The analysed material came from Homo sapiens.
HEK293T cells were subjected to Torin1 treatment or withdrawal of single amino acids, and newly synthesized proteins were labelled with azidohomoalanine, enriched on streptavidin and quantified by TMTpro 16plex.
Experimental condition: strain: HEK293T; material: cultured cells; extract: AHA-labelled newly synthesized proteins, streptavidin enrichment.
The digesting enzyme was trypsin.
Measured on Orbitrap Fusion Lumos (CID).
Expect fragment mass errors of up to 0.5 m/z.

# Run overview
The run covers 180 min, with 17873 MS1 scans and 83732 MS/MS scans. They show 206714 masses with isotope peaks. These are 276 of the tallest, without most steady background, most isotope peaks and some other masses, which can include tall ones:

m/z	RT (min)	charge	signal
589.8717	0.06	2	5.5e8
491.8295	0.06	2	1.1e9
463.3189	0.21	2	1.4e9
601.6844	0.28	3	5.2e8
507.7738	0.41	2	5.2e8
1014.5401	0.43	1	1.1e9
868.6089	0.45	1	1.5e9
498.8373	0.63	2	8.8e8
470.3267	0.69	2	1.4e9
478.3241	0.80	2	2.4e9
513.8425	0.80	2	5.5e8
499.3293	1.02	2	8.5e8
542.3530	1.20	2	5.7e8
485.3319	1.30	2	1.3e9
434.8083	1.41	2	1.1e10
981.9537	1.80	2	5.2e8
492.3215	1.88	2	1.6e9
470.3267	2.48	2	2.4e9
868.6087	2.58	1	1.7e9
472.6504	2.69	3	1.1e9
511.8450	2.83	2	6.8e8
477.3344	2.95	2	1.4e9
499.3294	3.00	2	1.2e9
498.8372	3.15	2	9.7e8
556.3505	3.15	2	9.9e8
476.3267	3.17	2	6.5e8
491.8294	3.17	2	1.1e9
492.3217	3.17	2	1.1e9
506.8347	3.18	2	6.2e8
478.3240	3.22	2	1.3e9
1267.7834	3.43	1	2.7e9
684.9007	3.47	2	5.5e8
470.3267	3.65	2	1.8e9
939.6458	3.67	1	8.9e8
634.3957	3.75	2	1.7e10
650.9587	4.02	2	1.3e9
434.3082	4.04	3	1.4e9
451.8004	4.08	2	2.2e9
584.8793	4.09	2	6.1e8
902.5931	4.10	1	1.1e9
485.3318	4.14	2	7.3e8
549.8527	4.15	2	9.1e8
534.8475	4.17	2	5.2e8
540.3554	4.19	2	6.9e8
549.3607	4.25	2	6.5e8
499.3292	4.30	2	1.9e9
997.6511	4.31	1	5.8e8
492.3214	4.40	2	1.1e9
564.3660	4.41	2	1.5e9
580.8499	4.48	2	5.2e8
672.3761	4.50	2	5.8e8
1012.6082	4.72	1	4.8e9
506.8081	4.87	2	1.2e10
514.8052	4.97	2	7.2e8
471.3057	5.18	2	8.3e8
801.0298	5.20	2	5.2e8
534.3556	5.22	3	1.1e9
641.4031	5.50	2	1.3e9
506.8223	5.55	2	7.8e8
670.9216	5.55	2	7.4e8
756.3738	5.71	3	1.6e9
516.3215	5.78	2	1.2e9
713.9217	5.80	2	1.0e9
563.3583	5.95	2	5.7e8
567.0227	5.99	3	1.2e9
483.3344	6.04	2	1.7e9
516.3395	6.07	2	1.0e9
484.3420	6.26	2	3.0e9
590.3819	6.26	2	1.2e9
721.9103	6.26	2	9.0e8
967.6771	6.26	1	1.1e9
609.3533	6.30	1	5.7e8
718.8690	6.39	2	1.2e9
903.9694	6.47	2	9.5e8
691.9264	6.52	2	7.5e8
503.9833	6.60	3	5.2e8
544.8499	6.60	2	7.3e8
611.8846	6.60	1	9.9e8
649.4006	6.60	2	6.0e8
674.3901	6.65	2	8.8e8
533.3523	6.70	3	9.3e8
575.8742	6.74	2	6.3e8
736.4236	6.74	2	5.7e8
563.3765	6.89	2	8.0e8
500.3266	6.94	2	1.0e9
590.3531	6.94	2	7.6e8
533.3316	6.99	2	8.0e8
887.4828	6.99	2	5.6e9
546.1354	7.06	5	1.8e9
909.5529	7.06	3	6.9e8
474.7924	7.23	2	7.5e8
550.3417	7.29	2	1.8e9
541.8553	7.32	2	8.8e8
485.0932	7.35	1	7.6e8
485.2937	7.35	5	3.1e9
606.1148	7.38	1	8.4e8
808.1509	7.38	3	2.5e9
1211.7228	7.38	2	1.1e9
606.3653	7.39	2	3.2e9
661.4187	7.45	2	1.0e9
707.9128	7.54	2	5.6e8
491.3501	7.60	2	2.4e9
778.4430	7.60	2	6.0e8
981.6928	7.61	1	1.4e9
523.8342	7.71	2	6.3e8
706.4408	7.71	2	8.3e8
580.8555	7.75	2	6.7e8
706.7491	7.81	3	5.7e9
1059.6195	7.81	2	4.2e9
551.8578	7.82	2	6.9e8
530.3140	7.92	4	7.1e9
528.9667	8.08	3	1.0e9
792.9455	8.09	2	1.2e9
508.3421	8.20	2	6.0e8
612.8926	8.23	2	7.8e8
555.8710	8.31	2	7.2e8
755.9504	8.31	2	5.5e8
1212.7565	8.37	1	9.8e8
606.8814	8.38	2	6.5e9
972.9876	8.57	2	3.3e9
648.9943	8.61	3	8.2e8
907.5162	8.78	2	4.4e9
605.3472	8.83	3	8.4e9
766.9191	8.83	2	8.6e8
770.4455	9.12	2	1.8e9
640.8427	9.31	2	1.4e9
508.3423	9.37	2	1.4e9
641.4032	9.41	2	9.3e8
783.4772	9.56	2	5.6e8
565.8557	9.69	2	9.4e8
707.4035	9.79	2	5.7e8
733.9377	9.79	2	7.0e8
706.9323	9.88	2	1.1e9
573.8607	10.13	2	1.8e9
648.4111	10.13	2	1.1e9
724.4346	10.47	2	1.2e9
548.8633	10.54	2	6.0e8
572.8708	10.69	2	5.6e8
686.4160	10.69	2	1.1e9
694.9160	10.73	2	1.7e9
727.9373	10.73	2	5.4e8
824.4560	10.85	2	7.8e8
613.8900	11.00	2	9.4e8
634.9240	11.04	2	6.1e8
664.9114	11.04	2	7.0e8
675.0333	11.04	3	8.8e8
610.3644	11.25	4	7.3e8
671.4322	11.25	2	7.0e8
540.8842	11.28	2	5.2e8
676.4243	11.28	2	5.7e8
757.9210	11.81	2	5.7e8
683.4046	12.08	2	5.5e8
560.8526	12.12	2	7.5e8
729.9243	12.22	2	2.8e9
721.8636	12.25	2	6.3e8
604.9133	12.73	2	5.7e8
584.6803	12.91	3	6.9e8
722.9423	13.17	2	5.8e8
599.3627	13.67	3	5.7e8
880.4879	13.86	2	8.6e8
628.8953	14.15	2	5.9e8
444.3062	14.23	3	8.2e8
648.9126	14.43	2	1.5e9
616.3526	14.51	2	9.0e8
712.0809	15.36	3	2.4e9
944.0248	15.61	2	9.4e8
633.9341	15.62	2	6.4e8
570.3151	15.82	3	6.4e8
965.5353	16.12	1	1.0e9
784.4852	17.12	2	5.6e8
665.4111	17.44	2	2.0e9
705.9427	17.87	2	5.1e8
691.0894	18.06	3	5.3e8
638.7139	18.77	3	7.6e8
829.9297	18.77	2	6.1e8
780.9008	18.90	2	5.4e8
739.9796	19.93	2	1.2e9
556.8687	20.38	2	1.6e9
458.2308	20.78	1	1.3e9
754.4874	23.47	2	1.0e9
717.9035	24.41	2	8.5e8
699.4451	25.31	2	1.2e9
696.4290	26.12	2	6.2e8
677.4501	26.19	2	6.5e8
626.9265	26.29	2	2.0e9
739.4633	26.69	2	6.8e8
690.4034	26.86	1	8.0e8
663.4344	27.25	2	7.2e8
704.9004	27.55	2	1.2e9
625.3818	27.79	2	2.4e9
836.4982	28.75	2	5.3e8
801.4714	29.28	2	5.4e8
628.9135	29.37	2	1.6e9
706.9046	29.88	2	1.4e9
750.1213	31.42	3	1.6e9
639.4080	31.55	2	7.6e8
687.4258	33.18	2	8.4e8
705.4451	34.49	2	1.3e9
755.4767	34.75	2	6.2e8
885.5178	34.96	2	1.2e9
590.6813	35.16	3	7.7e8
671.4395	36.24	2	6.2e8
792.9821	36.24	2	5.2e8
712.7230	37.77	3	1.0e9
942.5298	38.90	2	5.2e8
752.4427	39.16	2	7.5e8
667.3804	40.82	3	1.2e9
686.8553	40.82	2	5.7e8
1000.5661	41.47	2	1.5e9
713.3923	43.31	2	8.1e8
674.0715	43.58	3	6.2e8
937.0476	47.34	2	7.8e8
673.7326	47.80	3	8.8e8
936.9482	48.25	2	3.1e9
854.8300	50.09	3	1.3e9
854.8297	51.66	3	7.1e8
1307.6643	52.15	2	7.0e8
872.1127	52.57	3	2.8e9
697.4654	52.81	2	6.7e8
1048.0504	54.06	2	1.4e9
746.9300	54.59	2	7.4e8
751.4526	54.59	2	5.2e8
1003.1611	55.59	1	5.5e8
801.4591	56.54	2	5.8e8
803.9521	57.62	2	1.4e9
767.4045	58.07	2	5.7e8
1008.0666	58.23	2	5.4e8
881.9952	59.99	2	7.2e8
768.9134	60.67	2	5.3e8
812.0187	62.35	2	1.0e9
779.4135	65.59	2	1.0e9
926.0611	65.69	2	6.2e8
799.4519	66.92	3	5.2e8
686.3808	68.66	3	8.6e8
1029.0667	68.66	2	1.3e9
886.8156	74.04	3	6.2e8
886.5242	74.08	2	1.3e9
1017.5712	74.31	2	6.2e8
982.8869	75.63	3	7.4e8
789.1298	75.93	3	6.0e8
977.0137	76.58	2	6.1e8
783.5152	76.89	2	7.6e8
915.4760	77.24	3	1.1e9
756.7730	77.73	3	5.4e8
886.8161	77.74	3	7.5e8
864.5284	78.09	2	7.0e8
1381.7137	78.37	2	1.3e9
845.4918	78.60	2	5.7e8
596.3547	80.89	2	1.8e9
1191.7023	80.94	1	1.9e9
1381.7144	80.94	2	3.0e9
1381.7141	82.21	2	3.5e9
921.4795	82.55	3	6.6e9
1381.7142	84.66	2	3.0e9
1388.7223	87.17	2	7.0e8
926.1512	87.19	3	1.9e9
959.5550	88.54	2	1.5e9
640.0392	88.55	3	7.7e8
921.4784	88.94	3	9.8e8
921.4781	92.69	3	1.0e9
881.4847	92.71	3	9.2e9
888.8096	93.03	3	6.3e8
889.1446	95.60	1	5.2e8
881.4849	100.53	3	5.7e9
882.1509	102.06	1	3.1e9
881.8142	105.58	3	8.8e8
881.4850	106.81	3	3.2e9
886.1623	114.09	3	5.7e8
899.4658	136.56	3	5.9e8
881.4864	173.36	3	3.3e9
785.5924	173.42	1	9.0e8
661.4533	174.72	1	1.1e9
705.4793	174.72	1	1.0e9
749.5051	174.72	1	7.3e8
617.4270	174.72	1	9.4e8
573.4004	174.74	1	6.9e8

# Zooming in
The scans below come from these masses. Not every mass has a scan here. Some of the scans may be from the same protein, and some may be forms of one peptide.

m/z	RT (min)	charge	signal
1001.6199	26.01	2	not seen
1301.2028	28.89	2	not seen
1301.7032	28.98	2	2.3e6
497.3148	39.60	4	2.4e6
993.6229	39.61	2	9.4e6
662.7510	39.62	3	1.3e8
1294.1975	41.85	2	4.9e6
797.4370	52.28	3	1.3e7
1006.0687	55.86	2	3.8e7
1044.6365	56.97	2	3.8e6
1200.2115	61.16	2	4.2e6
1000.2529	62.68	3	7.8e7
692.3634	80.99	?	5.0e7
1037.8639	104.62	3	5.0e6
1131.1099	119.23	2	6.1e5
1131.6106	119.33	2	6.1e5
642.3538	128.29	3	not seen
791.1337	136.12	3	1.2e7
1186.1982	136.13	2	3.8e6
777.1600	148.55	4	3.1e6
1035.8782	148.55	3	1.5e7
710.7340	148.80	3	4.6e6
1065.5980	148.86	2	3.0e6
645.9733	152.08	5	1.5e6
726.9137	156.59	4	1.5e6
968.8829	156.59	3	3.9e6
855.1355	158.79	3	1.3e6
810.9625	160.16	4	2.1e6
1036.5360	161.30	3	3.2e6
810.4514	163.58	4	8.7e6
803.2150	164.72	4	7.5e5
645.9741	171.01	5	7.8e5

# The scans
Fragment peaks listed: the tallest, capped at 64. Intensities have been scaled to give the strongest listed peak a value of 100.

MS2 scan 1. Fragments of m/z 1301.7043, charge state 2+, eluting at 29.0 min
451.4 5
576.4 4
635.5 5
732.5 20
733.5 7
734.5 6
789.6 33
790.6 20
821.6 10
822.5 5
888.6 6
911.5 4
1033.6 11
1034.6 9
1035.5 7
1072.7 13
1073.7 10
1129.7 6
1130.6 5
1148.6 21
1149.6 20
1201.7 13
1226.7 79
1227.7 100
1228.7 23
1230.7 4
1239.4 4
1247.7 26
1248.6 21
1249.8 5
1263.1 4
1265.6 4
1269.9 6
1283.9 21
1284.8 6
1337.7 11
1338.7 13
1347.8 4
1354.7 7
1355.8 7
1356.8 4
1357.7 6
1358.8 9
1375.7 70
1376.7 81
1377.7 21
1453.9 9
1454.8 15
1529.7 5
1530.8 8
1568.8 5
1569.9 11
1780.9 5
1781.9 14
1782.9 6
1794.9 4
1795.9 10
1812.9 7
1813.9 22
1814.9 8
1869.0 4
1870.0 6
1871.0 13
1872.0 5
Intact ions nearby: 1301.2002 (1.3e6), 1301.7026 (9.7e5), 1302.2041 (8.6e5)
Assigned peaks: 451.4 -> y1, 635.5 -> y3, 732.5 -> y4, 789.6 -> y5, 888.6 -> y6, 1072.7 -> y8, 1129.7 -> y9, 1226.7 -> y10, 1354.7 -> y11, 1453.9 -> y12, 1568.8 -> y13, 1780.9 -> y15, 576.4 -> b3, 821.6 -> b6, 1033.6 -> b8, 1148.6 -> b9, 1247.7 -> b10, 1375.7 -> b11, 1529.7 -> b13, 1812.9 -> b16, 1870.0 -> b17, 1337.7 -> y11-NH3, 1230.7 -> b10-NH3, 1357.7 -> b11-H2O, 1358.8 -> b11-NH3, 1454.8 -> b12-H2O, 1794.9 -> b16-H2O, 1795.9 -> b16-NH3, 1347.8 -> a11, 733.5 -> y4 isotope, 790.6 -> y5 isotope, 822.5 -> b6 isotope, 1073.7 -> y8 isotope, 1248.6 -> b10 isotope, 1355.8 -> y11 isotope
Candidate: (+304.21)-ALSGTSPDDVQPGPSVGPPSK(+304.21) with an M+1 precursor
Est. probability: 95%

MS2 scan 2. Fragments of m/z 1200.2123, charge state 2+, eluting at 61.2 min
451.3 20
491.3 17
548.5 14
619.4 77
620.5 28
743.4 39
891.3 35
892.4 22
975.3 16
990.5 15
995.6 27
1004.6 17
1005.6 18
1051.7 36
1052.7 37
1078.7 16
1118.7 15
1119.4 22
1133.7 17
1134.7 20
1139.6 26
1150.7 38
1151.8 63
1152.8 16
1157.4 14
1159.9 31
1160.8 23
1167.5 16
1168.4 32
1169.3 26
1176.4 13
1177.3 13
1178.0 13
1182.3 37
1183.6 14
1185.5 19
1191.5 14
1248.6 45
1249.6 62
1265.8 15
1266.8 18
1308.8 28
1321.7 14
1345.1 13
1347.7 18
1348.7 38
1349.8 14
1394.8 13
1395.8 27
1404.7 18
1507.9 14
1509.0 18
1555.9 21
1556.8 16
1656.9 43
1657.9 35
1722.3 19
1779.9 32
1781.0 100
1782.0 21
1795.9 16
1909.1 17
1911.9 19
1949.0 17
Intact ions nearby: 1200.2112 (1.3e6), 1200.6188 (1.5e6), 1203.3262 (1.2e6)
Assigned peaks: 451.3 -> y1, 619.4 -> y3, 1051.7 -> y4, 1150.7 -> y5, 1265.8 -> y6, 1394.8 -> y7, 1507.9 -> y8, 491.3 -> b1, 891.3 -> b5, 1004.6 -> b6, 1248.6 -> b8, 1347.7 -> b9, 1779.9 -> b10, 1133.7 -> y5-NH3 or b7, 620.5 -> y3 isotope, 892.4 -> b5 isotope
Candidate: (+304.21)-WLSAEIEDVK(+304.21)PAK(+304.21) with an M+1 precursor
Est. probability: 99%

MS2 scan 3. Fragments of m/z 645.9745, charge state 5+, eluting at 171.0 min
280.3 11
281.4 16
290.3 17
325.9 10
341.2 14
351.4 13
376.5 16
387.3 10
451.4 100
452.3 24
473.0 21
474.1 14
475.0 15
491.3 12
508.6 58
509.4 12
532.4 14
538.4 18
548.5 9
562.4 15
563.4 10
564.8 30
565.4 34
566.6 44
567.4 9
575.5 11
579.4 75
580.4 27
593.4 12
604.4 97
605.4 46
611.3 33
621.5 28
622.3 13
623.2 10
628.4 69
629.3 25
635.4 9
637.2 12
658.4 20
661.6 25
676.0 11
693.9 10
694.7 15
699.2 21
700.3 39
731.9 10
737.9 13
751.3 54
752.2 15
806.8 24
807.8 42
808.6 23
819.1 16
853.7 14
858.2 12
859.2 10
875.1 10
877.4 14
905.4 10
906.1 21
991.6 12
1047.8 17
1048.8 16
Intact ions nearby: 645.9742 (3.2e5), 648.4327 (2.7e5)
Assigned peaks: 451.4 -> y1, 579.4 -> y2, 325.9 -> y3(2+), 751.3 -> y4, 376.5 -> y4(2+), 566.6 -> y8(2+), 806.8 -> y12(2+), 491.3 -> b1, 604.4 -> b2, 508.6 -> b7(2+), 807.8 -> b12(2+), 858.2 -> b13(2+), 1047.8 -> b16(2+), 562.4 -> y2-NH3, 452.3 -> y1 isotope, 580.4 -> y2 isotope, 605.4 -> b2 isotope, 752.2 -> y4 isotope
Candidate: (+304.21)-WLPAGDALLQMITIH(+15.99)LPSPVTAQK(+304.21) with an M+1 precursor
Est. probability: 85%
Competing matches: (+304.21)-WLPAGDALLQM(+15.99)ITIHLPSPVTAQK(+304.21) with an M+1 precursor - 15%
The doubt is over which residue is modified.

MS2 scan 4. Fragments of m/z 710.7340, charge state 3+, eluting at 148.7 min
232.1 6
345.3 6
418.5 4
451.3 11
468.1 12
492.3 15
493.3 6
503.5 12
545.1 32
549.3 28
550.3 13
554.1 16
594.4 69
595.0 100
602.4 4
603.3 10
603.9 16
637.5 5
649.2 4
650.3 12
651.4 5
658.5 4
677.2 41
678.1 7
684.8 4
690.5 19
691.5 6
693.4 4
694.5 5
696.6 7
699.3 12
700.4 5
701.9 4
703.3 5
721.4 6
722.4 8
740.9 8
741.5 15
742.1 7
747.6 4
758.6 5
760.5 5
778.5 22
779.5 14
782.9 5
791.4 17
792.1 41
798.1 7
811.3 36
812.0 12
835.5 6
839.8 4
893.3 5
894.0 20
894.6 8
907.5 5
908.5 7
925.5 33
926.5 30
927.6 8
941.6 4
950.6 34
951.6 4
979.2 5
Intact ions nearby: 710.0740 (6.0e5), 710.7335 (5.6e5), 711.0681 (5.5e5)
Assigned peaks: 232.1 -> y2, 345.3 -> y3, 492.3 -> y4, 549.3 -> y5, 650.3 -> y6, 721.4 -> y7, 778.5 -> y8, 925.5 -> y9, 722.4 -> b5, 835.5 -> b6, 503.5 -> b8(2+), 603.3 -> b10(2+), 677.2 -> b11(2+), 791.4 -> b14(2+), 894.0 -> b16(2+), 760.5 -> y8-H2O, 907.5 -> y9-H2O, 908.5 -> y9-NH3, 545.1 -> b9-H2O(2+), 594.4 -> b10-H2O(2+), 811.3 -> b15-H2O(2+), 451.3 -> a2, 493.3 -> y4 isotope, 651.4 -> y6 isotope, 779.5 -> y8 isotope
Candidate: (+304.21)-SSVSGIVATVFGATGFLGR
Est. probability: 99%

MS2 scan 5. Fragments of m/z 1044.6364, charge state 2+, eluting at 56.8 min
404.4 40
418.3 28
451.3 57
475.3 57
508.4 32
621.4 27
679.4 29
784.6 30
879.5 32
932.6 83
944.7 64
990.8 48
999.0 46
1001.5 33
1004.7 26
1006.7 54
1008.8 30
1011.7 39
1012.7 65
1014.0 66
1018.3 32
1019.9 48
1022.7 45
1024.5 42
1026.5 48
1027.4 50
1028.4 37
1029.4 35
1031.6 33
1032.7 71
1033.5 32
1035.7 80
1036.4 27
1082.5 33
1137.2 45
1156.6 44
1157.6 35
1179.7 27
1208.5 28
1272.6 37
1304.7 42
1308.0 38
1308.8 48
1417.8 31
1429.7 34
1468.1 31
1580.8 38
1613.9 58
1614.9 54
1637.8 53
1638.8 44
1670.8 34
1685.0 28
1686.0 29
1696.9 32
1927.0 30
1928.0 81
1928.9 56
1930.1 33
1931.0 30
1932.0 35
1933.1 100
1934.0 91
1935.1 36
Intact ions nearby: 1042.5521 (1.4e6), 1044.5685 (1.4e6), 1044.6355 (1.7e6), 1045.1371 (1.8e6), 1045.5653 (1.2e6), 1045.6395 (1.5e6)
Assigned peaks: 451.3 -> y1, 508.4 -> y2, 621.4 -> y3, 932.6 -> y6, 1304.7 -> y10, 1417.8 -> y11, 1613.9 -> y13, 1685.0 -> y14, 404.4 -> b1, 475.3 -> b2, 784.6 -> b5, 1012.7 -> b7, 1156.6 -> b9, 1580.8 -> b13, 1637.8 -> b14, 1035.7 -> precursor-H2O(2+), 1157.6 -> b9 isotope, 1614.9 -> y13 isotope, 1638.8 -> b14 isotope, 1686.0 -> y14 isotope
Candidate: (+304.21)-VAPVINNGSPTILGK(+304.21)
Est. probability: 99%

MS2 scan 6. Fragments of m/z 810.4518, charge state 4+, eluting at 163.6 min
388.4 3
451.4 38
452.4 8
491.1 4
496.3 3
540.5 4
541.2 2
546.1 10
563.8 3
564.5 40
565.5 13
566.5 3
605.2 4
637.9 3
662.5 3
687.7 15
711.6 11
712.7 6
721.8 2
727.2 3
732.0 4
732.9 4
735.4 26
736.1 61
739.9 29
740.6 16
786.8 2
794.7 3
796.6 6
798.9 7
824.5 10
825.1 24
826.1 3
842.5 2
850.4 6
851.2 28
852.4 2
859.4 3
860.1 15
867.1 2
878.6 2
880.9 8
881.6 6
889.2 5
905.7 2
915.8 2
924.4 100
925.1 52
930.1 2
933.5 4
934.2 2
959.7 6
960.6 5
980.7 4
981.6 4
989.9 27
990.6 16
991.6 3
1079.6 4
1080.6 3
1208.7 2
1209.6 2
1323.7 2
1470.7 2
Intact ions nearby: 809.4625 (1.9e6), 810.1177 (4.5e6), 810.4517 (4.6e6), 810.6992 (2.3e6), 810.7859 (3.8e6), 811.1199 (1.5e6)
Assigned peaks: 451.4 -> y1, 739.9 -> y9(2+), 825.1 -> y11(2+), 889.2 -> y12(2+), 924.4 -> y13(2+), 878.6 -> b5, 546.1 -> b7(2+), 732.0 -> b11(2+), 880.9 -> b14(2+), 824.5 -> b13(2+) or y4-NH3, 452.4 -> y1 isotope
Candidate: (+304.21)-LFLEALVDSVAQGIPFQQHQFDK(+304.21)
Est. probability: 90%

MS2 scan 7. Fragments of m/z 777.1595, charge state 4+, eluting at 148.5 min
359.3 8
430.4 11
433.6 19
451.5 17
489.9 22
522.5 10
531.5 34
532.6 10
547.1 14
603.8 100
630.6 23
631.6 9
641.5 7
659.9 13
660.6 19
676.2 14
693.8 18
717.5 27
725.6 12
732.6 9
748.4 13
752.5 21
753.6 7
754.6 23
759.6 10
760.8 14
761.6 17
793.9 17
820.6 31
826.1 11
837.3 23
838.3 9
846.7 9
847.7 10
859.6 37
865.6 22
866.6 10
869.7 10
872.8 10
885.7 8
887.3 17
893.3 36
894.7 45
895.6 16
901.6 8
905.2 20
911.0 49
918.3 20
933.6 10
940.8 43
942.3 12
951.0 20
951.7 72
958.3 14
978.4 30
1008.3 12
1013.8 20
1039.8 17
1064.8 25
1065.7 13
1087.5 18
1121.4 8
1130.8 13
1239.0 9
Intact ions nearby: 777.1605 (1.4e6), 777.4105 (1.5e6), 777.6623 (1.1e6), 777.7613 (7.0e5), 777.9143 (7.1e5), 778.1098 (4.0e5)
Assigned peaks: 359.3 -> y3, 430.4 -> y4, 531.5 -> y5, 630.6 -> y6, 759.6 -> y7, 846.7 -> y8, 933.6 -> y9, 837.3 -> y16(2+), 894.7 -> y17(2+), 1064.8 -> y20(2+), 1121.4 -> y21(2+), 752.5 -> b5, 865.6 -> b6, 1013.8 -> b17(2+), 1087.5 -> b18(2+), 1130.8 -> b19(2+), 1239.0 -> b21(2+), 532.6 -> y5 isotope, 631.6 -> y6 isotope, 753.6 -> b5 isotope, 866.6 -> b6 isotope
Candidate: (+304.21)-DGAGFLINLIDSPGHVDFSSEVTAALR
Est. probability: 99%

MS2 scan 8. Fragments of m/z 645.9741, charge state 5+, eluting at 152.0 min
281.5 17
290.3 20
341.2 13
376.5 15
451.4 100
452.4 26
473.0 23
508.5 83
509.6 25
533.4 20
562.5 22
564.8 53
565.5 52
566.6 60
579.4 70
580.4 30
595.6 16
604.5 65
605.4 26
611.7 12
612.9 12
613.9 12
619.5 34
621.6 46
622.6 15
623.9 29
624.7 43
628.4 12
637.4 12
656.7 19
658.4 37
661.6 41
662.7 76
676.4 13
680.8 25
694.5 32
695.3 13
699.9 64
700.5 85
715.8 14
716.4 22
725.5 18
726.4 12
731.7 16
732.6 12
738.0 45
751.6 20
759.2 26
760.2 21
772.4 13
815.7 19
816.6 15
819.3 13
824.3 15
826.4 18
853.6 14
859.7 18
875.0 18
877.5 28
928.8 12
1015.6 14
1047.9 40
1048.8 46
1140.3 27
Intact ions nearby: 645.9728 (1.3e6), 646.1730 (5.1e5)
Assigned peaks: 451.4 -> y1, 579.4 -> y2, 290.3 -> y2(2+), 751.6 -> y4, 376.5 -> y4(2+), 566.6 -> y8(2+), 928.8 -> y14(2+), 619.5 -> y14(3+), 699.9 -> y16(3+), 604.5 -> b2, 772.4 -> b4, 1015.6 -> b7, 815.7 -> b12(2+), 1047.9 -> b16(2+), 562.5 -> y2-NH3, 452.4 -> y1 isotope, 580.4 -> y2 isotope, 605.4 -> b2 isotope
Candidate: (+304.21)-WLPAGDALLQM(+15.99)ITIHLPSPVTAQK(+304.21) with an M+1 precursor
Est. probability: 75%
Competing matches: (+304.21)-WLPAGDALLQMITIH(+15.99)LPSPVTAQK(+304.21) with an M+1 precursor - 10%
The doubt is over which residue is modified.

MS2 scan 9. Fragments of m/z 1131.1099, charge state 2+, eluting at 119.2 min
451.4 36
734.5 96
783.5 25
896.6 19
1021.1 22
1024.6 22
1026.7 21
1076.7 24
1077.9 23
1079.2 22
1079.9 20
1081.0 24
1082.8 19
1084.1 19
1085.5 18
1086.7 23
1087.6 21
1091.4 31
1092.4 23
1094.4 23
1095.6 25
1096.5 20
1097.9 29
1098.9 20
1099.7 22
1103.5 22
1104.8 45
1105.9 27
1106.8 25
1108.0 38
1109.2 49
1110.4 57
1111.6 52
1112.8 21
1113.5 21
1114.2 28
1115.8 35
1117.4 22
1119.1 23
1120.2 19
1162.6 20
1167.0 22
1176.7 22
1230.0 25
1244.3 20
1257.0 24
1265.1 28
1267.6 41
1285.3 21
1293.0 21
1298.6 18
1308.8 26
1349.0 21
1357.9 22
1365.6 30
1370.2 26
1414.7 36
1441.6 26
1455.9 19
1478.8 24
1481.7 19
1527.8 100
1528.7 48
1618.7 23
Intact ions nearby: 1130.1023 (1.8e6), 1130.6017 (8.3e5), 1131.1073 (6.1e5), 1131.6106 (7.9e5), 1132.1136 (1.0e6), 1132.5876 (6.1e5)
Assigned peaks: 451.4 -> y1, 734.5 -> y3, 1478.8 -> y9, 783.5 -> b4, 1024.6 -> b6, 1267.6 -> b8, 1414.7 -> b9, 1527.8 -> b10, 1528.7 -> b10 isotope
Candidate: (+304.21)-DFTDIQQDFLPWK(+304.21)
Est. probability: 99%

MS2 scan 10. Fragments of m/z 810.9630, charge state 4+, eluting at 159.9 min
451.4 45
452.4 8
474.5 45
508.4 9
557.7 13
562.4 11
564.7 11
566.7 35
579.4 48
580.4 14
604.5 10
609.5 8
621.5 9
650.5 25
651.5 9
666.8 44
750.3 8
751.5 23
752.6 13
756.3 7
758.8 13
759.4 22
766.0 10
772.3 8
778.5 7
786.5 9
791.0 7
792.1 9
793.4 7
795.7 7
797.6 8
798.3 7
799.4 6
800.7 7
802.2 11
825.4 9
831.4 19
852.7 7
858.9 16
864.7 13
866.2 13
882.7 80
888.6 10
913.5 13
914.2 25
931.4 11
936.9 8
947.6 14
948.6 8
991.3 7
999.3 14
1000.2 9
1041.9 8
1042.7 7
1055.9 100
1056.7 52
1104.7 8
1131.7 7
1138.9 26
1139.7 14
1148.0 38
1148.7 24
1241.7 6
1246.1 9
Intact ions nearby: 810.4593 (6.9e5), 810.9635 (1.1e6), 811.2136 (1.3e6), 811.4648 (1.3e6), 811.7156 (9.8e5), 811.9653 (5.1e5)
Assigned peaks: 451.4 -> y1, 579.4 -> y2, 650.5 -> y3, 751.5 -> y4, 947.6 -> y6, 474.5 -> y6(2+), 1131.7 -> y8, 566.7 -> y8(2+), 604.5 -> b2, 1241.7 -> b9, 866.2 -> b13(2+), 999.3 -> b15(2+), 1055.9 -> b16(2+), 1148.0 -> b18(2+), 1246.1 -> b20(2+), 562.4 -> y2-NH3, 797.6 -> y12-H2O(2+), 913.5 -> b14-H2O(2+), 452.4 -> y1 isotope, 580.4 -> y2 isotope, 651.5 -> y3 isotope, 752.6 -> y4 isotope, 948.6 -> y6 isotope
Candidate: (+304.21)-WLPAGDALLQM(+15.99)ITIH(+15.99)LPSPVTAQK(+304.21)
Est. probability: 70%

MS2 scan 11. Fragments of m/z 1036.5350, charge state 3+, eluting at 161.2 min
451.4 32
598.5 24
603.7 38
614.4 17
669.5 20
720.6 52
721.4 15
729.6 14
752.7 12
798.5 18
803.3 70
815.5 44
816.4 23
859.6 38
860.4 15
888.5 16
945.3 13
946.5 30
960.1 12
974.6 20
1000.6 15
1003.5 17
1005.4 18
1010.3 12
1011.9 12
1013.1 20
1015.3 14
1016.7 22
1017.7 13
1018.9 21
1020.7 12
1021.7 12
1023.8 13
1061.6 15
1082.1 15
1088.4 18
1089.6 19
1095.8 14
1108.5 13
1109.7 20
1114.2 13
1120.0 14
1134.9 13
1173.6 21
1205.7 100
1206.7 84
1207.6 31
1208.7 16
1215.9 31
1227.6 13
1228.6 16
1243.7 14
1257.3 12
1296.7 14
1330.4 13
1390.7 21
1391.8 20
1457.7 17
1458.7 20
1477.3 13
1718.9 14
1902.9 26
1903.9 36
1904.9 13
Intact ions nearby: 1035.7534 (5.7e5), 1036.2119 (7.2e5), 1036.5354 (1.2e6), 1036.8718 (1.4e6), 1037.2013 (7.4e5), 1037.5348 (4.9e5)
Assigned peaks: 451.4 -> y1, 598.5 -> y2, 669.5 -> y3, 798.5 -> y4, 1205.7 -> y7, 603.7 -> y7(2+), 1390.7 -> y9, 752.7 -> y10(2+), 815.5 -> b4, 1227.6 -> b8, 1457.7 -> b10, 729.6 -> b10(2+), 803.3 -> b11(2+), 859.6 -> b12(2+), 1902.9 -> b14, 1000.6 -> b15(2+), 1082.1 -> b16(2+), 1089.6 -> y16-H2O(2+), 720.6 -> b10-H2O(2+), 816.4 -> b4 isotope, 1206.7 -> y7 isotope, 1391.8 -> y9 isotope, 1903.9 -> b14 isotope
Candidate: (+304.21)-DFTFPSDITEFLGQPYFEAFK(+304.21)
Est. probability: 99%

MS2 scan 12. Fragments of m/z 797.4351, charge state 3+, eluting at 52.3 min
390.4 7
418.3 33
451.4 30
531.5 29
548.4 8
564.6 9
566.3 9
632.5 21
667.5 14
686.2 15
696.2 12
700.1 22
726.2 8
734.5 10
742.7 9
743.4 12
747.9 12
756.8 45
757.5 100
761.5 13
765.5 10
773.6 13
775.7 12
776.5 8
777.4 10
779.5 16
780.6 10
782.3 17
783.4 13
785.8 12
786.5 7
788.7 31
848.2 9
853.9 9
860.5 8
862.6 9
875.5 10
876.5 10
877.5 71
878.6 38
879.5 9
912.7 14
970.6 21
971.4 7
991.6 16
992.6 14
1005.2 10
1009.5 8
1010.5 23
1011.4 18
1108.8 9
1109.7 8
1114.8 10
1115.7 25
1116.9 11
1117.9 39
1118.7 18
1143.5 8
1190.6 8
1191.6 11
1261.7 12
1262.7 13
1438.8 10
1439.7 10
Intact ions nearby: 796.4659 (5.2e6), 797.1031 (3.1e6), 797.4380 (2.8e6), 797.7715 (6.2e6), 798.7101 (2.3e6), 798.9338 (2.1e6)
Assigned peaks: 451.4 -> y1, 566.3 -> y2, 667.5 -> y3, 877.5 -> y5, 991.6 -> y6, 418.3 -> b1, 776.5 -> b4, 875.5 -> b5, 1190.6 -> b7, 1261.7 -> b8, 700.1 -> b9(2+), 756.8 -> b10(2+), 912.7 -> b13(2+), 548.4 -> y2-H2O, 860.5 -> y5-NH3, 747.9 -> b10-H2O(2+), 390.4 -> a1, 878.6 -> y5 isotope
Candidate: (+304.21)-LETQVWEAHNPLTDK(+304.21) with an M+1 precursor
Est. probability: 65%
Competing matches: (+304.21)-LETQ(+0.98)VWEAHNPLTDK(+304.21) - 10%; (+304.21)-LETQVWEAHN(+0.98)PLTDK(+304.21) - 10%

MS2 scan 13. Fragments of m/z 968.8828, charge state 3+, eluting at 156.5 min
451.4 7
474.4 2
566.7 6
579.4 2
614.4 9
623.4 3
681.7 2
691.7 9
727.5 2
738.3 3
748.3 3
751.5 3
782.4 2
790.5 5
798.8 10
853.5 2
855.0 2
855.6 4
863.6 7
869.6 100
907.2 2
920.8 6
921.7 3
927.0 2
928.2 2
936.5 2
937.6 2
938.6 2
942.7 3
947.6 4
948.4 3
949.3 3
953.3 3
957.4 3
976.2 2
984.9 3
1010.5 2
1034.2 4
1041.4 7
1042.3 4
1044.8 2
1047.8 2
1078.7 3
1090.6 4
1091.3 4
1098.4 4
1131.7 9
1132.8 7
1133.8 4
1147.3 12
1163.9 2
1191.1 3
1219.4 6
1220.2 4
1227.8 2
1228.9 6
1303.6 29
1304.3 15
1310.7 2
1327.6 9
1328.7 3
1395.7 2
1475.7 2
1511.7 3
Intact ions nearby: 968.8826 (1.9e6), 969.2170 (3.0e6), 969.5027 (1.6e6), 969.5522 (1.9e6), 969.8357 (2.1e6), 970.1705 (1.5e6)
Assigned peaks: 451.4 -> y1, 579.4 -> y2, 751.5 -> y4, 947.6 -> y6, 1131.7 -> y8, 691.7 -> y10(2+), 798.8 -> y12(2+), 855.0 -> y13(2+), 614.4 -> y14(3+), 1041.4 -> y16(2+), 1303.6 -> y22(2+), 869.6 -> y22(3+), 937.6 -> b9, 1132.8 -> y8 isotope
Candidate: WLPAGDALLQMITIHLPSPVTAQK(+304.21)
Est. probability: 99%

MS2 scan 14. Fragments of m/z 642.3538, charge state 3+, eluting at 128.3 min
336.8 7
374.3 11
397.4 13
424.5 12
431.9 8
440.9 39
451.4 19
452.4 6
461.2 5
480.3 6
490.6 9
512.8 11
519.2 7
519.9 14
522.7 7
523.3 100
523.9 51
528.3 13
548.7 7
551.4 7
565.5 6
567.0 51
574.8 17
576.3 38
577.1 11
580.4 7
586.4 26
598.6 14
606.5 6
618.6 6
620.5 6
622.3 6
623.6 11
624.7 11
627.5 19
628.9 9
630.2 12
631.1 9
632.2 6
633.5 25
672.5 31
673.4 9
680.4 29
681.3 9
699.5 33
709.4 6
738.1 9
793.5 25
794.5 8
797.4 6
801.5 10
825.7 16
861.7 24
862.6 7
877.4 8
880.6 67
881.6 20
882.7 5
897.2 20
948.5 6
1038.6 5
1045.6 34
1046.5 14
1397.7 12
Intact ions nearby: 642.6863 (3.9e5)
Assigned peaks: 672.5 -> y5, 336.8 -> y5(2+), 801.5 -> y6, 948.5 -> y7, 1045.6 -> y8, 567.0 -> y9(2+), 623.6 -> y10(2+), 551.4 -> b2, 680.4 -> b3, 793.5 -> b4, 397.4 -> b4(2+), 880.6 -> b5, 440.9 -> b5(2+), 627.5 -> b8(2+), 825.7 -> b11(2+), 480.3 -> b6-H2O(2+), 618.6 -> b8-H2O(2+), 523.3 -> y8(2+) or a2, 673.4 -> y5 isotope, 681.3 -> b3 isotope, 794.5 -> b4 isotope, 881.6 -> b5 isotope, 1046.5 -> y8 isotope
Candidate: (+304.21)-VFEISPFEPWITR
Est. probability: 99%

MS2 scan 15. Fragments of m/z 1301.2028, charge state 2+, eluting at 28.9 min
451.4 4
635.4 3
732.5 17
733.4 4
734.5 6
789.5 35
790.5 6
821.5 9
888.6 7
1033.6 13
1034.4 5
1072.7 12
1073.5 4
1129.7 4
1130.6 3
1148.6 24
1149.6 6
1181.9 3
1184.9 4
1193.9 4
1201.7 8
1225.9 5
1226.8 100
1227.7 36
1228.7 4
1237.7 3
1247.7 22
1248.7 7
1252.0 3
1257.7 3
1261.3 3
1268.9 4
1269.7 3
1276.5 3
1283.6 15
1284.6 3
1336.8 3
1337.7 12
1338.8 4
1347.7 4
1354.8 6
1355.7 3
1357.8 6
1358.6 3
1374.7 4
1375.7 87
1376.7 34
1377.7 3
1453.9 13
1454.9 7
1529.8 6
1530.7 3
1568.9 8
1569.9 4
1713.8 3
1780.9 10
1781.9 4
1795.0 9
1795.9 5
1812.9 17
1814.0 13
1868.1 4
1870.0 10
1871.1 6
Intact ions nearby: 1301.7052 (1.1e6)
Assigned peaks: 451.4 -> y1, 635.4 -> y3, 732.5 -> y4, 789.5 -> y5, 888.6 -> y6, 1072.7 -> y8, 1129.7 -> y9, 1226.8 -> y10, 1354.8 -> y11, 1453.9 -> y12, 1568.9 -> y13, 1780.9 -> y15, 1868.1 -> y16, 734.5 -> b5, 821.5 -> b6, 1033.6 -> b8, 1148.6 -> b9, 1247.7 -> b10, 1375.7 -> b11, 1529.8 -> b13, 1713.8 -> b15, 1812.9 -> b16, 1870.0 -> b17, 1336.8 -> y11-H2O, 1337.7 -> y11-NH3, 1357.8 -> b11-H2O, 1795.0 -> b16-H2O, 1347.7 -> a11, 733.4 -> y4 isotope, 790.5 -> y5 isotope, 1034.4 -> b8 isotope, 1073.5 -> y8 isotope, 1149.6 -> b9 isotope, 1227.7 -> y10 isotope, 1248.7 -> b10 isotope, 1338.8 -> y11-NH3 isotope, 1355.7 -> y11 isotope, 1376.7 -> b11 isotope, 1454.9 -> y12 isotope, 1530.7 -> b13 isotope, 1569.9 -> y13 isotope, 1781.9 -> y15 isotope, 1814.0 -> b16 isotope, 1871.1 -> b17 isotope
Candidate: (+304.21)-ALSGTSPDDVQPGPSVGPPSK(+304.21)
Est. probability: 99%

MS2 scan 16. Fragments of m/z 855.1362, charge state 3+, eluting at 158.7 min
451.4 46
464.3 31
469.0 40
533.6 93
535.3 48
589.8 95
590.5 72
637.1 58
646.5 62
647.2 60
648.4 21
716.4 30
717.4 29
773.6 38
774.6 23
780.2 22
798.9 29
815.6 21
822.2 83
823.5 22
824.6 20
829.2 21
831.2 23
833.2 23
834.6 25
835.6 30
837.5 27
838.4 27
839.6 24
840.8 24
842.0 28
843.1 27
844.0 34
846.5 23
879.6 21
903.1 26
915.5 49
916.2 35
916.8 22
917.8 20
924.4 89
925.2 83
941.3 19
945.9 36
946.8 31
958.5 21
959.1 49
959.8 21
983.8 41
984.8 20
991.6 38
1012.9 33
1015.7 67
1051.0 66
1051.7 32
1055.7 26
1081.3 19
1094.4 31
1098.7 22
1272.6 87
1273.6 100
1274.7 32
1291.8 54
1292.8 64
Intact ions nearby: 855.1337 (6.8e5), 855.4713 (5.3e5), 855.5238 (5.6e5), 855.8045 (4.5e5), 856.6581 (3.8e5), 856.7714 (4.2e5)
Assigned peaks: 464.3 -> y4, 535.3 -> y5, 991.6 -> y9, 1272.6 -> y12, 637.1 -> y12(2+), 773.6 -> b6, 1291.8 -> b10, 1051.0 -> b18(2+), 1094.4 -> b19(2+), 835.6 -> b14-H2O(2+), 774.6 -> b6 isotope
Candidate: (+304.21)-AGGVLAYELLPALDEVLASDSR
Est. probability: 90%

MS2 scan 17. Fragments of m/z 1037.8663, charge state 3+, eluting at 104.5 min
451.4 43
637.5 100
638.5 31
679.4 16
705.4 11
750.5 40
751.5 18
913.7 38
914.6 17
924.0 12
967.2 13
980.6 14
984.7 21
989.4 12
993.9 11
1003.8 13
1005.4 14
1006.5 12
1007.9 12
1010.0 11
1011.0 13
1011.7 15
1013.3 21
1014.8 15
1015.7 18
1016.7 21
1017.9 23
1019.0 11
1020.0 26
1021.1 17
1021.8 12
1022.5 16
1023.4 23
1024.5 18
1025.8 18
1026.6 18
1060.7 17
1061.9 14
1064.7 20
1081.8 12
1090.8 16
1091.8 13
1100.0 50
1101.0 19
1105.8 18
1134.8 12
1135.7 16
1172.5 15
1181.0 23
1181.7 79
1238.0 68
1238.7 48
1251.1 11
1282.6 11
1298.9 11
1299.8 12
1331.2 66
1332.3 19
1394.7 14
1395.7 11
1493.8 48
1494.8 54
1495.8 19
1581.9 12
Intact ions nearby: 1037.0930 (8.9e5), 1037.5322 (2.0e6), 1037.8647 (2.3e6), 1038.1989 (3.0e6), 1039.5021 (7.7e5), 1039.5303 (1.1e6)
Assigned peaks: 451.4 -> y1, 637.5 -> y2, 750.5 -> y3, 913.7 -> y4, 984.7 -> y5, 1299.8 -> y8, 679.4 -> b4, 1135.7 -> b8, 1282.6 -> b9, 1494.8 -> b11, 1581.9 -> b12, 1064.7 -> b18(2+), 1100.0 -> b19(2+), 1181.7 -> b20(2+), 1238.0 -> b21(2+), 1331.2 -> b22(2+), 1020.0 -> b17-H2O(2+), 638.5 -> y2 isotope, 751.5 -> y3 isotope, 914.6 -> y4 isotope, 1495.8 -> b11 isotope
Candidate: (+304.21)-SSLSPDDQ(+0.98)FLVSGSSDEAAYIWK(+304.21)
Est. probability: 85%

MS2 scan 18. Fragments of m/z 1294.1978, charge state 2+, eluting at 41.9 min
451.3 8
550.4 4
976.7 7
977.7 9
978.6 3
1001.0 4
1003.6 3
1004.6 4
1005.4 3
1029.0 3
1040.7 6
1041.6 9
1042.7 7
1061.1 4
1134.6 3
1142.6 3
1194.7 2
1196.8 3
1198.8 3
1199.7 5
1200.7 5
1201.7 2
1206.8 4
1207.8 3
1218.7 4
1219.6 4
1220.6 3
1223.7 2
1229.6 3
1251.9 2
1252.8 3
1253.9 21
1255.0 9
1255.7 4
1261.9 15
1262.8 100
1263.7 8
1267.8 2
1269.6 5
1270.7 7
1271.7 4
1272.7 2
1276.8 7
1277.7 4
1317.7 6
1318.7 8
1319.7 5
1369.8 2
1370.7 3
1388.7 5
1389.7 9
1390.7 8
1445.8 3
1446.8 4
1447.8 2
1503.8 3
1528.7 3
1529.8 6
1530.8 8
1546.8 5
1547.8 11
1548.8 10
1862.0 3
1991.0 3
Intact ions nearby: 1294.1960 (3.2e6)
Assigned peaks: 451.3 -> y1, 550.4 -> y2, 1040.7 -> y6, 1198.8 -> y8, 1269.6 -> y9, 1003.6 -> b6, 1218.7 -> b8, 1317.7 -> b9, 1388.7 -> b10, 1445.8 -> b11, 1546.8 -> b12, 1251.9 -> y9-H2O, 1252.8 -> y9-NH3, 1370.7 -> b10-H2O, 1528.7 -> b12-H2O, 1529.8 -> b12-NH3
Candidate: (+304.21)-GHVFEESQVAGTPM(+15.99)FVVK(+304.21) with an M+1 precursor
Est. probability: 75%

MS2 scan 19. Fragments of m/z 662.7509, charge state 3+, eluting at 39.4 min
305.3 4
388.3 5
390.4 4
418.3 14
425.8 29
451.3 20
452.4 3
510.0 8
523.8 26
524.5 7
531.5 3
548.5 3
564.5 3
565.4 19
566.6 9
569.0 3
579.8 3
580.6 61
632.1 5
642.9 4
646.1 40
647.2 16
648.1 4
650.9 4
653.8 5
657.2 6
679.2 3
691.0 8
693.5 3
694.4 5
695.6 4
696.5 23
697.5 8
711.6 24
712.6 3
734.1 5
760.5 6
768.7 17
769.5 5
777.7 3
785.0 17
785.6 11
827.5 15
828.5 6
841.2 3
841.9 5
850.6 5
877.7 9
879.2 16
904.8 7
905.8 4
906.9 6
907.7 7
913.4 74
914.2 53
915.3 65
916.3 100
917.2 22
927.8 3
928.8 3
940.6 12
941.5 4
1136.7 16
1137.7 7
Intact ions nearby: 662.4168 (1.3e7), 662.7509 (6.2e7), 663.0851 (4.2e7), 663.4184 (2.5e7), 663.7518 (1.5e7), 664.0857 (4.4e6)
Assigned peaks: 451.3 -> y1, 565.4 -> y2, 696.5 -> y3, 827.5 -> y4, 940.6 -> y5, 1136.7 -> y7, 569.0 -> y7(2+), 785.0 -> y8(2+), 418.3 -> b1, 850.6 -> b2, 425.8 -> b2(2+), 580.6 -> b5(2+), 646.1 -> b6(2+), 711.6 -> b7(2+), 768.7 -> b8(2+), 390.4 -> a1, 523.8 -> b4(2+) or y8(3+), 452.4 -> y1 isotope, 566.6 -> y2 isotope, 697.5 -> y3 isotope, 828.5 -> y4 isotope, 941.5 -> y5 isotope, 1137.7 -> y7 isotope
Candidate: (+304.21)-IK(+304.21)PVLMMNK(+304.21)
Est. probability: 99%

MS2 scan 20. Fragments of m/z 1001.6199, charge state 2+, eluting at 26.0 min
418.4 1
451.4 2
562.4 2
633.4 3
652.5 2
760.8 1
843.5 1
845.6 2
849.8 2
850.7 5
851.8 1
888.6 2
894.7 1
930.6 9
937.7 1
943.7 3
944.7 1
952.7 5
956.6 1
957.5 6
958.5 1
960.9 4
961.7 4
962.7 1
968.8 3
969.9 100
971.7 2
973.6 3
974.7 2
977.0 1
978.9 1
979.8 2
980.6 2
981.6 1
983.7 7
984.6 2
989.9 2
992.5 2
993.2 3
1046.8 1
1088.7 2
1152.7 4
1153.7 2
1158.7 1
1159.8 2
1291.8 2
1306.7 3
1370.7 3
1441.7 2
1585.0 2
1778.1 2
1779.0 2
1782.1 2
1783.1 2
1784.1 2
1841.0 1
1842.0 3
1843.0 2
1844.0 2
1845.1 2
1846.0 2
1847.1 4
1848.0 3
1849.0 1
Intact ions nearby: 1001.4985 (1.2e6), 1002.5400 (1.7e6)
Relative to scan 19, the neutral mass is about 15.99 Da heavier. Recurring here: scan 19's b2 and y1. Shifted by that mass: that scan's y7 to 1152.7.
Assigned peaks: 451.4 -> y1, 1152.7 -> y7, 850.7 -> b2, 1306.7 -> b6, 930.6 -> b3-NH3, 851.8 -> b2 isotope, 1153.7 -> y7 isotope
Candidate: (+304.21)-IK(+304.21)PVLM(+15.99)MNK(+304.21)
Est. probability: 75%
Competing matches: (+304.21)-IK(+304.21)PVLMM(+15.99)NK(+304.21) - 15%
The doubt is over which residue is modified.

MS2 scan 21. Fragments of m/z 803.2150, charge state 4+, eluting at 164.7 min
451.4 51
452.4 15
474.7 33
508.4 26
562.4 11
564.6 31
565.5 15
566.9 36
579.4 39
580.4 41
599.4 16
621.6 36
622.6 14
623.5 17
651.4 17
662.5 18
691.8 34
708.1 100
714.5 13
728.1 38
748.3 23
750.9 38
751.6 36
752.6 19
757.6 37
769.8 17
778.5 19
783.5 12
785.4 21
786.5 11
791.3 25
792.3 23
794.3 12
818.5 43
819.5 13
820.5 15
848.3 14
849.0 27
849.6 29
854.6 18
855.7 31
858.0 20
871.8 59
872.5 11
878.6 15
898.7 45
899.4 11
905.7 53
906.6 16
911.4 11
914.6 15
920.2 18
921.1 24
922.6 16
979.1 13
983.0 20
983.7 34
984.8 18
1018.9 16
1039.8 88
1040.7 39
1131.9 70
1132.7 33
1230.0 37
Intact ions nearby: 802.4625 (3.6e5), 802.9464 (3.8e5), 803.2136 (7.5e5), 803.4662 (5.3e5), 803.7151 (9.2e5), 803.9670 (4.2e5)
Assigned peaks: 451.4 -> y1, 580.4 -> y2, 651.4 -> y3, 566.9 -> y8(2+), 623.5 -> y9(2+), 855.7 -> y13(2+), 921.1 -> y14(2+), 858.0 -> b13(2+), 914.6 -> b14(2+), 983.0 -> b15(2+), 1039.8 -> b16(2+), 1131.9 -> b18(2+), 1230.0 -> b20(2+), 562.4 -> y2-H2O, 905.7 -> b14-H2O(2+), 452.4 -> y1 isotope
Candidate: (+304.21)-WLPAGDALLQMITIHLPSPVTAQ(+0.98)K(+304.21)
Est. probability: 90%

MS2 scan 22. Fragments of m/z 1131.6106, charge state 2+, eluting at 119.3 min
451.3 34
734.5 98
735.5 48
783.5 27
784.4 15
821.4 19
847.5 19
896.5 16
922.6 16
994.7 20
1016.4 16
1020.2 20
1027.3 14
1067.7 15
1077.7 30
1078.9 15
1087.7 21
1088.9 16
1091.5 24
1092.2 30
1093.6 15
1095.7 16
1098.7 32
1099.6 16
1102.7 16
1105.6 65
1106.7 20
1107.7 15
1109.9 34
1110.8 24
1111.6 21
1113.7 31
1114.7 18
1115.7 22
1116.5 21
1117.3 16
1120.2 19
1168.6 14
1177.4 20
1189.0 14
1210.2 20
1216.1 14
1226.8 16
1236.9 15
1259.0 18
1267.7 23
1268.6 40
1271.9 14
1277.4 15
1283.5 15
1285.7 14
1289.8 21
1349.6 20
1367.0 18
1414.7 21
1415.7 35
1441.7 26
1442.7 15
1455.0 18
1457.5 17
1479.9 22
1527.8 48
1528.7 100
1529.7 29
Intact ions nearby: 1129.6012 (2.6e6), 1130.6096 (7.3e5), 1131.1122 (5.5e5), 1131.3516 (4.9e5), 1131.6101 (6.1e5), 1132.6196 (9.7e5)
Assigned peaks: 451.3 -> y1, 734.5 -> y3, 847.5 -> y4, 994.7 -> y5, 1109.9 -> y6, 783.5 -> b4, 896.5 -> b5, 1267.7 -> b8, 1414.7 -> b9, 1527.8 -> b10, 735.5 -> y3 isotope, 784.4 -> b4 isotope, 1110.8 -> y6 isotope
Candidate: (+304.21)-DFTDIQQDFLPWK(+304.21) with an M+1 precursor
Est. probability: 65%
Competing matches: (+304.21)-DFTDIQQ(+0.98)DFLPWK(+304.21) - 20%; (+304.21)-DFTDIQ(+0.98)QDFLPWK(+304.21) - 10%
Either deamidation, or the instrument picked a heavier isotope.

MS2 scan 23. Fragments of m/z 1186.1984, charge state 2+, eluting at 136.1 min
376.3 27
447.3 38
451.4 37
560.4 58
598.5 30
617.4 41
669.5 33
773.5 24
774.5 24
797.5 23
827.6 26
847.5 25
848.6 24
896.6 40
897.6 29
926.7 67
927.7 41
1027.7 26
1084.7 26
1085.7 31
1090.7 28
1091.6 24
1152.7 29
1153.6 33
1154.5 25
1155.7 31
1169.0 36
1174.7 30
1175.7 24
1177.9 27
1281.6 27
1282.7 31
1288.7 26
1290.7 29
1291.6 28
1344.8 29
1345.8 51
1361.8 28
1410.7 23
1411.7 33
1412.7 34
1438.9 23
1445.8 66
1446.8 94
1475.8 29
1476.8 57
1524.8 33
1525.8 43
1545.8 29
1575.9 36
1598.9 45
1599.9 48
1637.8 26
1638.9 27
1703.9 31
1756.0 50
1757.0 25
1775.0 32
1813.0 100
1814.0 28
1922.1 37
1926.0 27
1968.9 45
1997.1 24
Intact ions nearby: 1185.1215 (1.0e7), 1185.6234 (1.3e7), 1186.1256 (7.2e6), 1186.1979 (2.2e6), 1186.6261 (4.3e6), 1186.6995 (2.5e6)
Assigned peaks: 451.4 -> y1, 598.5 -> y2, 669.5 -> y3, 797.5 -> y4, 896.6 -> y5, 1174.7 -> y7, 1344.8 -> y9, 1445.8 -> y10, 376.3 -> b1, 447.3 -> b2, 560.4 -> b3, 617.4 -> b4, 827.6 -> b6, 926.7 -> b7, 1027.7 -> b8, 1084.7 -> b9, 1475.8 -> b12, 897.6 -> y5 isotope, 927.7 -> b7 isotope, 1175.7 -> y7 isotope
Candidate: (+304.21)-AALGPLVTGLYDVQAFK(+304.21)
Est. probability: 99%

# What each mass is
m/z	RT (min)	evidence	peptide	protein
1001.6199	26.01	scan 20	(+304.21)-IK(+304.21)PVLM(+15.99)MNK(+304.21) (site uncertain)	EEF2
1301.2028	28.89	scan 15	(+304.21)-ALSGTSPDDVQPGPSVGPPSK(+304.21)	NOSIP
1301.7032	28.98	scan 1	(+304.21)-ALSGTSPDDVQPGPSVGPPSK(+304.21) with an M+1 precursor	NOSIP
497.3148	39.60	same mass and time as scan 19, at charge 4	(+304.21)-IK(+304.21)PVLMMNK(+304.21)	EEF2
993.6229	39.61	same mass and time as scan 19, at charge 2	(+304.21)-IK(+304.21)PVLMMNK(+304.21)	EEF2
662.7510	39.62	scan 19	(+304.21)-IK(+304.21)PVLMMNK(+304.21)	EEF2
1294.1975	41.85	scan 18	(+304.21)-GHVFEESQVAGTPM(+15.99)FVVK(+304.21) with an M+1 precursor (uncertain)	EEF2, if the peptide is right
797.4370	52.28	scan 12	(+304.21)-LETQVWEAHNPLTDK(+304.21) with an M+1 precursor (modification uncertain)	MTA1
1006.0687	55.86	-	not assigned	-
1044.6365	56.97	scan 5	(+304.21)-VAPVINNGSPTILGK(+304.21)	MTA1
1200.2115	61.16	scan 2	(+304.21)-WLSAEIEDVK(+304.21)PAK(+304.21) with an M+1 precursor	NDUFA9
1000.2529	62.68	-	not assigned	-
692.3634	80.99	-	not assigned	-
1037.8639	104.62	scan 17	(+304.21)-SSLSPDDQ(+0.98)FLVSGSSDEAAYIWK(+304.21)	DTL
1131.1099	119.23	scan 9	(+304.21)-DFTDIQQDFLPWK(+304.21)	MTA1
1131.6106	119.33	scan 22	(+304.21)-DFTDIQQDFLPWK(+304.21) with an M+1 precursor (uncertain)	MTA1
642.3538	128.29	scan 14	(+304.21)-VFEISPFEPWITR	NDUFA9
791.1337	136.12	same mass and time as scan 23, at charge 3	(+304.21)-AALGPLVTGLYDVQAFK(+304.21)	UMPS
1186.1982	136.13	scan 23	(+304.21)-AALGPLVTGLYDVQAFK(+304.21)	UMPS
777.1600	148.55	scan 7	(+304.21)-DGAGFLINLIDSPGHVDFSSEVTAALR	EEF2
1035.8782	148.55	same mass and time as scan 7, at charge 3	(+304.21)-DGAGFLINLIDSPGHVDFSSEVTAALR	EEF2
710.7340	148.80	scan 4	(+304.21)-SSVSGIVATVFGATGFLGR	NDUFA9
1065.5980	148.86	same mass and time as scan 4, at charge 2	(+304.21)-SSVSGIVATVFGATGFLGR	NDUFA9
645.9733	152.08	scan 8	(+304.21)-WLPAGDALLQM(+15.99)ITIHLPSPVTAQK(+304.21) with an M+1 precursor (site uncertain)	EEF2
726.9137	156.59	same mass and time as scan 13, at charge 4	WLPAGDALLQMITIHLPSPVTAQK(+304.21)	EEF2
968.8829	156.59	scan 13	WLPAGDALLQMITIHLPSPVTAQK(+304.21)	EEF2
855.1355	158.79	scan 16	(+304.21)-AGGVLAYELLPALDEVLASDSR	NAGLU
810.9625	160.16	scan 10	(+304.21)-WLPAGDALLQM(+15.99)ITIH(+15.99)LPSPVTAQK(+304.21) (uncertain)	EEF2, if the peptide is right
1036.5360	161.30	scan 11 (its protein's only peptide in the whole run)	(+304.21)-DFTFPSDITEFLGQPYFEAFK(+304.21)	NEPRO (rests on one peptide)
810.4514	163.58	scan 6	(+304.21)-LFLEALVDSVAQGIPFQQHQFDK(+304.21)	NAGLU
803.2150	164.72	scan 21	(+304.21)-WLPAGDALLQMITIHLPSPVTAQ(+0.98)K(+304.21)	EEF2
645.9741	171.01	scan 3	(+304.21)-WLPAGDALLQMITIH(+15.99)LPSPVTAQK(+304.21) with an M+1 precursor (site uncertain)	EEF2

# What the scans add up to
- Scans 2, 4 and 14: 3 peptides of NADH dehydrogenase [ubiquinone] 1 alpha subcomplex subunit 9, mitochondrial (NDUFA9, Q16795). These scans cover residues 49-67, 304-316 and 361-373 of its 377 residues.
- Scans 3, 7, 8, 13, 19, 20 and 21: 3 peptides of Elongation factor 2 (EEF2, P13639). These scans cover residues 94-120, 151-159 and 343-366 of its 858 residues. Scans 10 and 18 may belong here too.
- Scans 5, 9, 12 and 22: 3 peptides of Metastasis-associated protein MTA1 (MTA1, Q13330). These scans cover residues 194-208, 306-318 and 568-582 of its 715 residues.
- Scans 6 and 16: 2 peptides of Alpha-N-acetylglucosaminidase (NAGLU, P54802). These scans cover residues 594-615 and 677-699 of its 743 residues.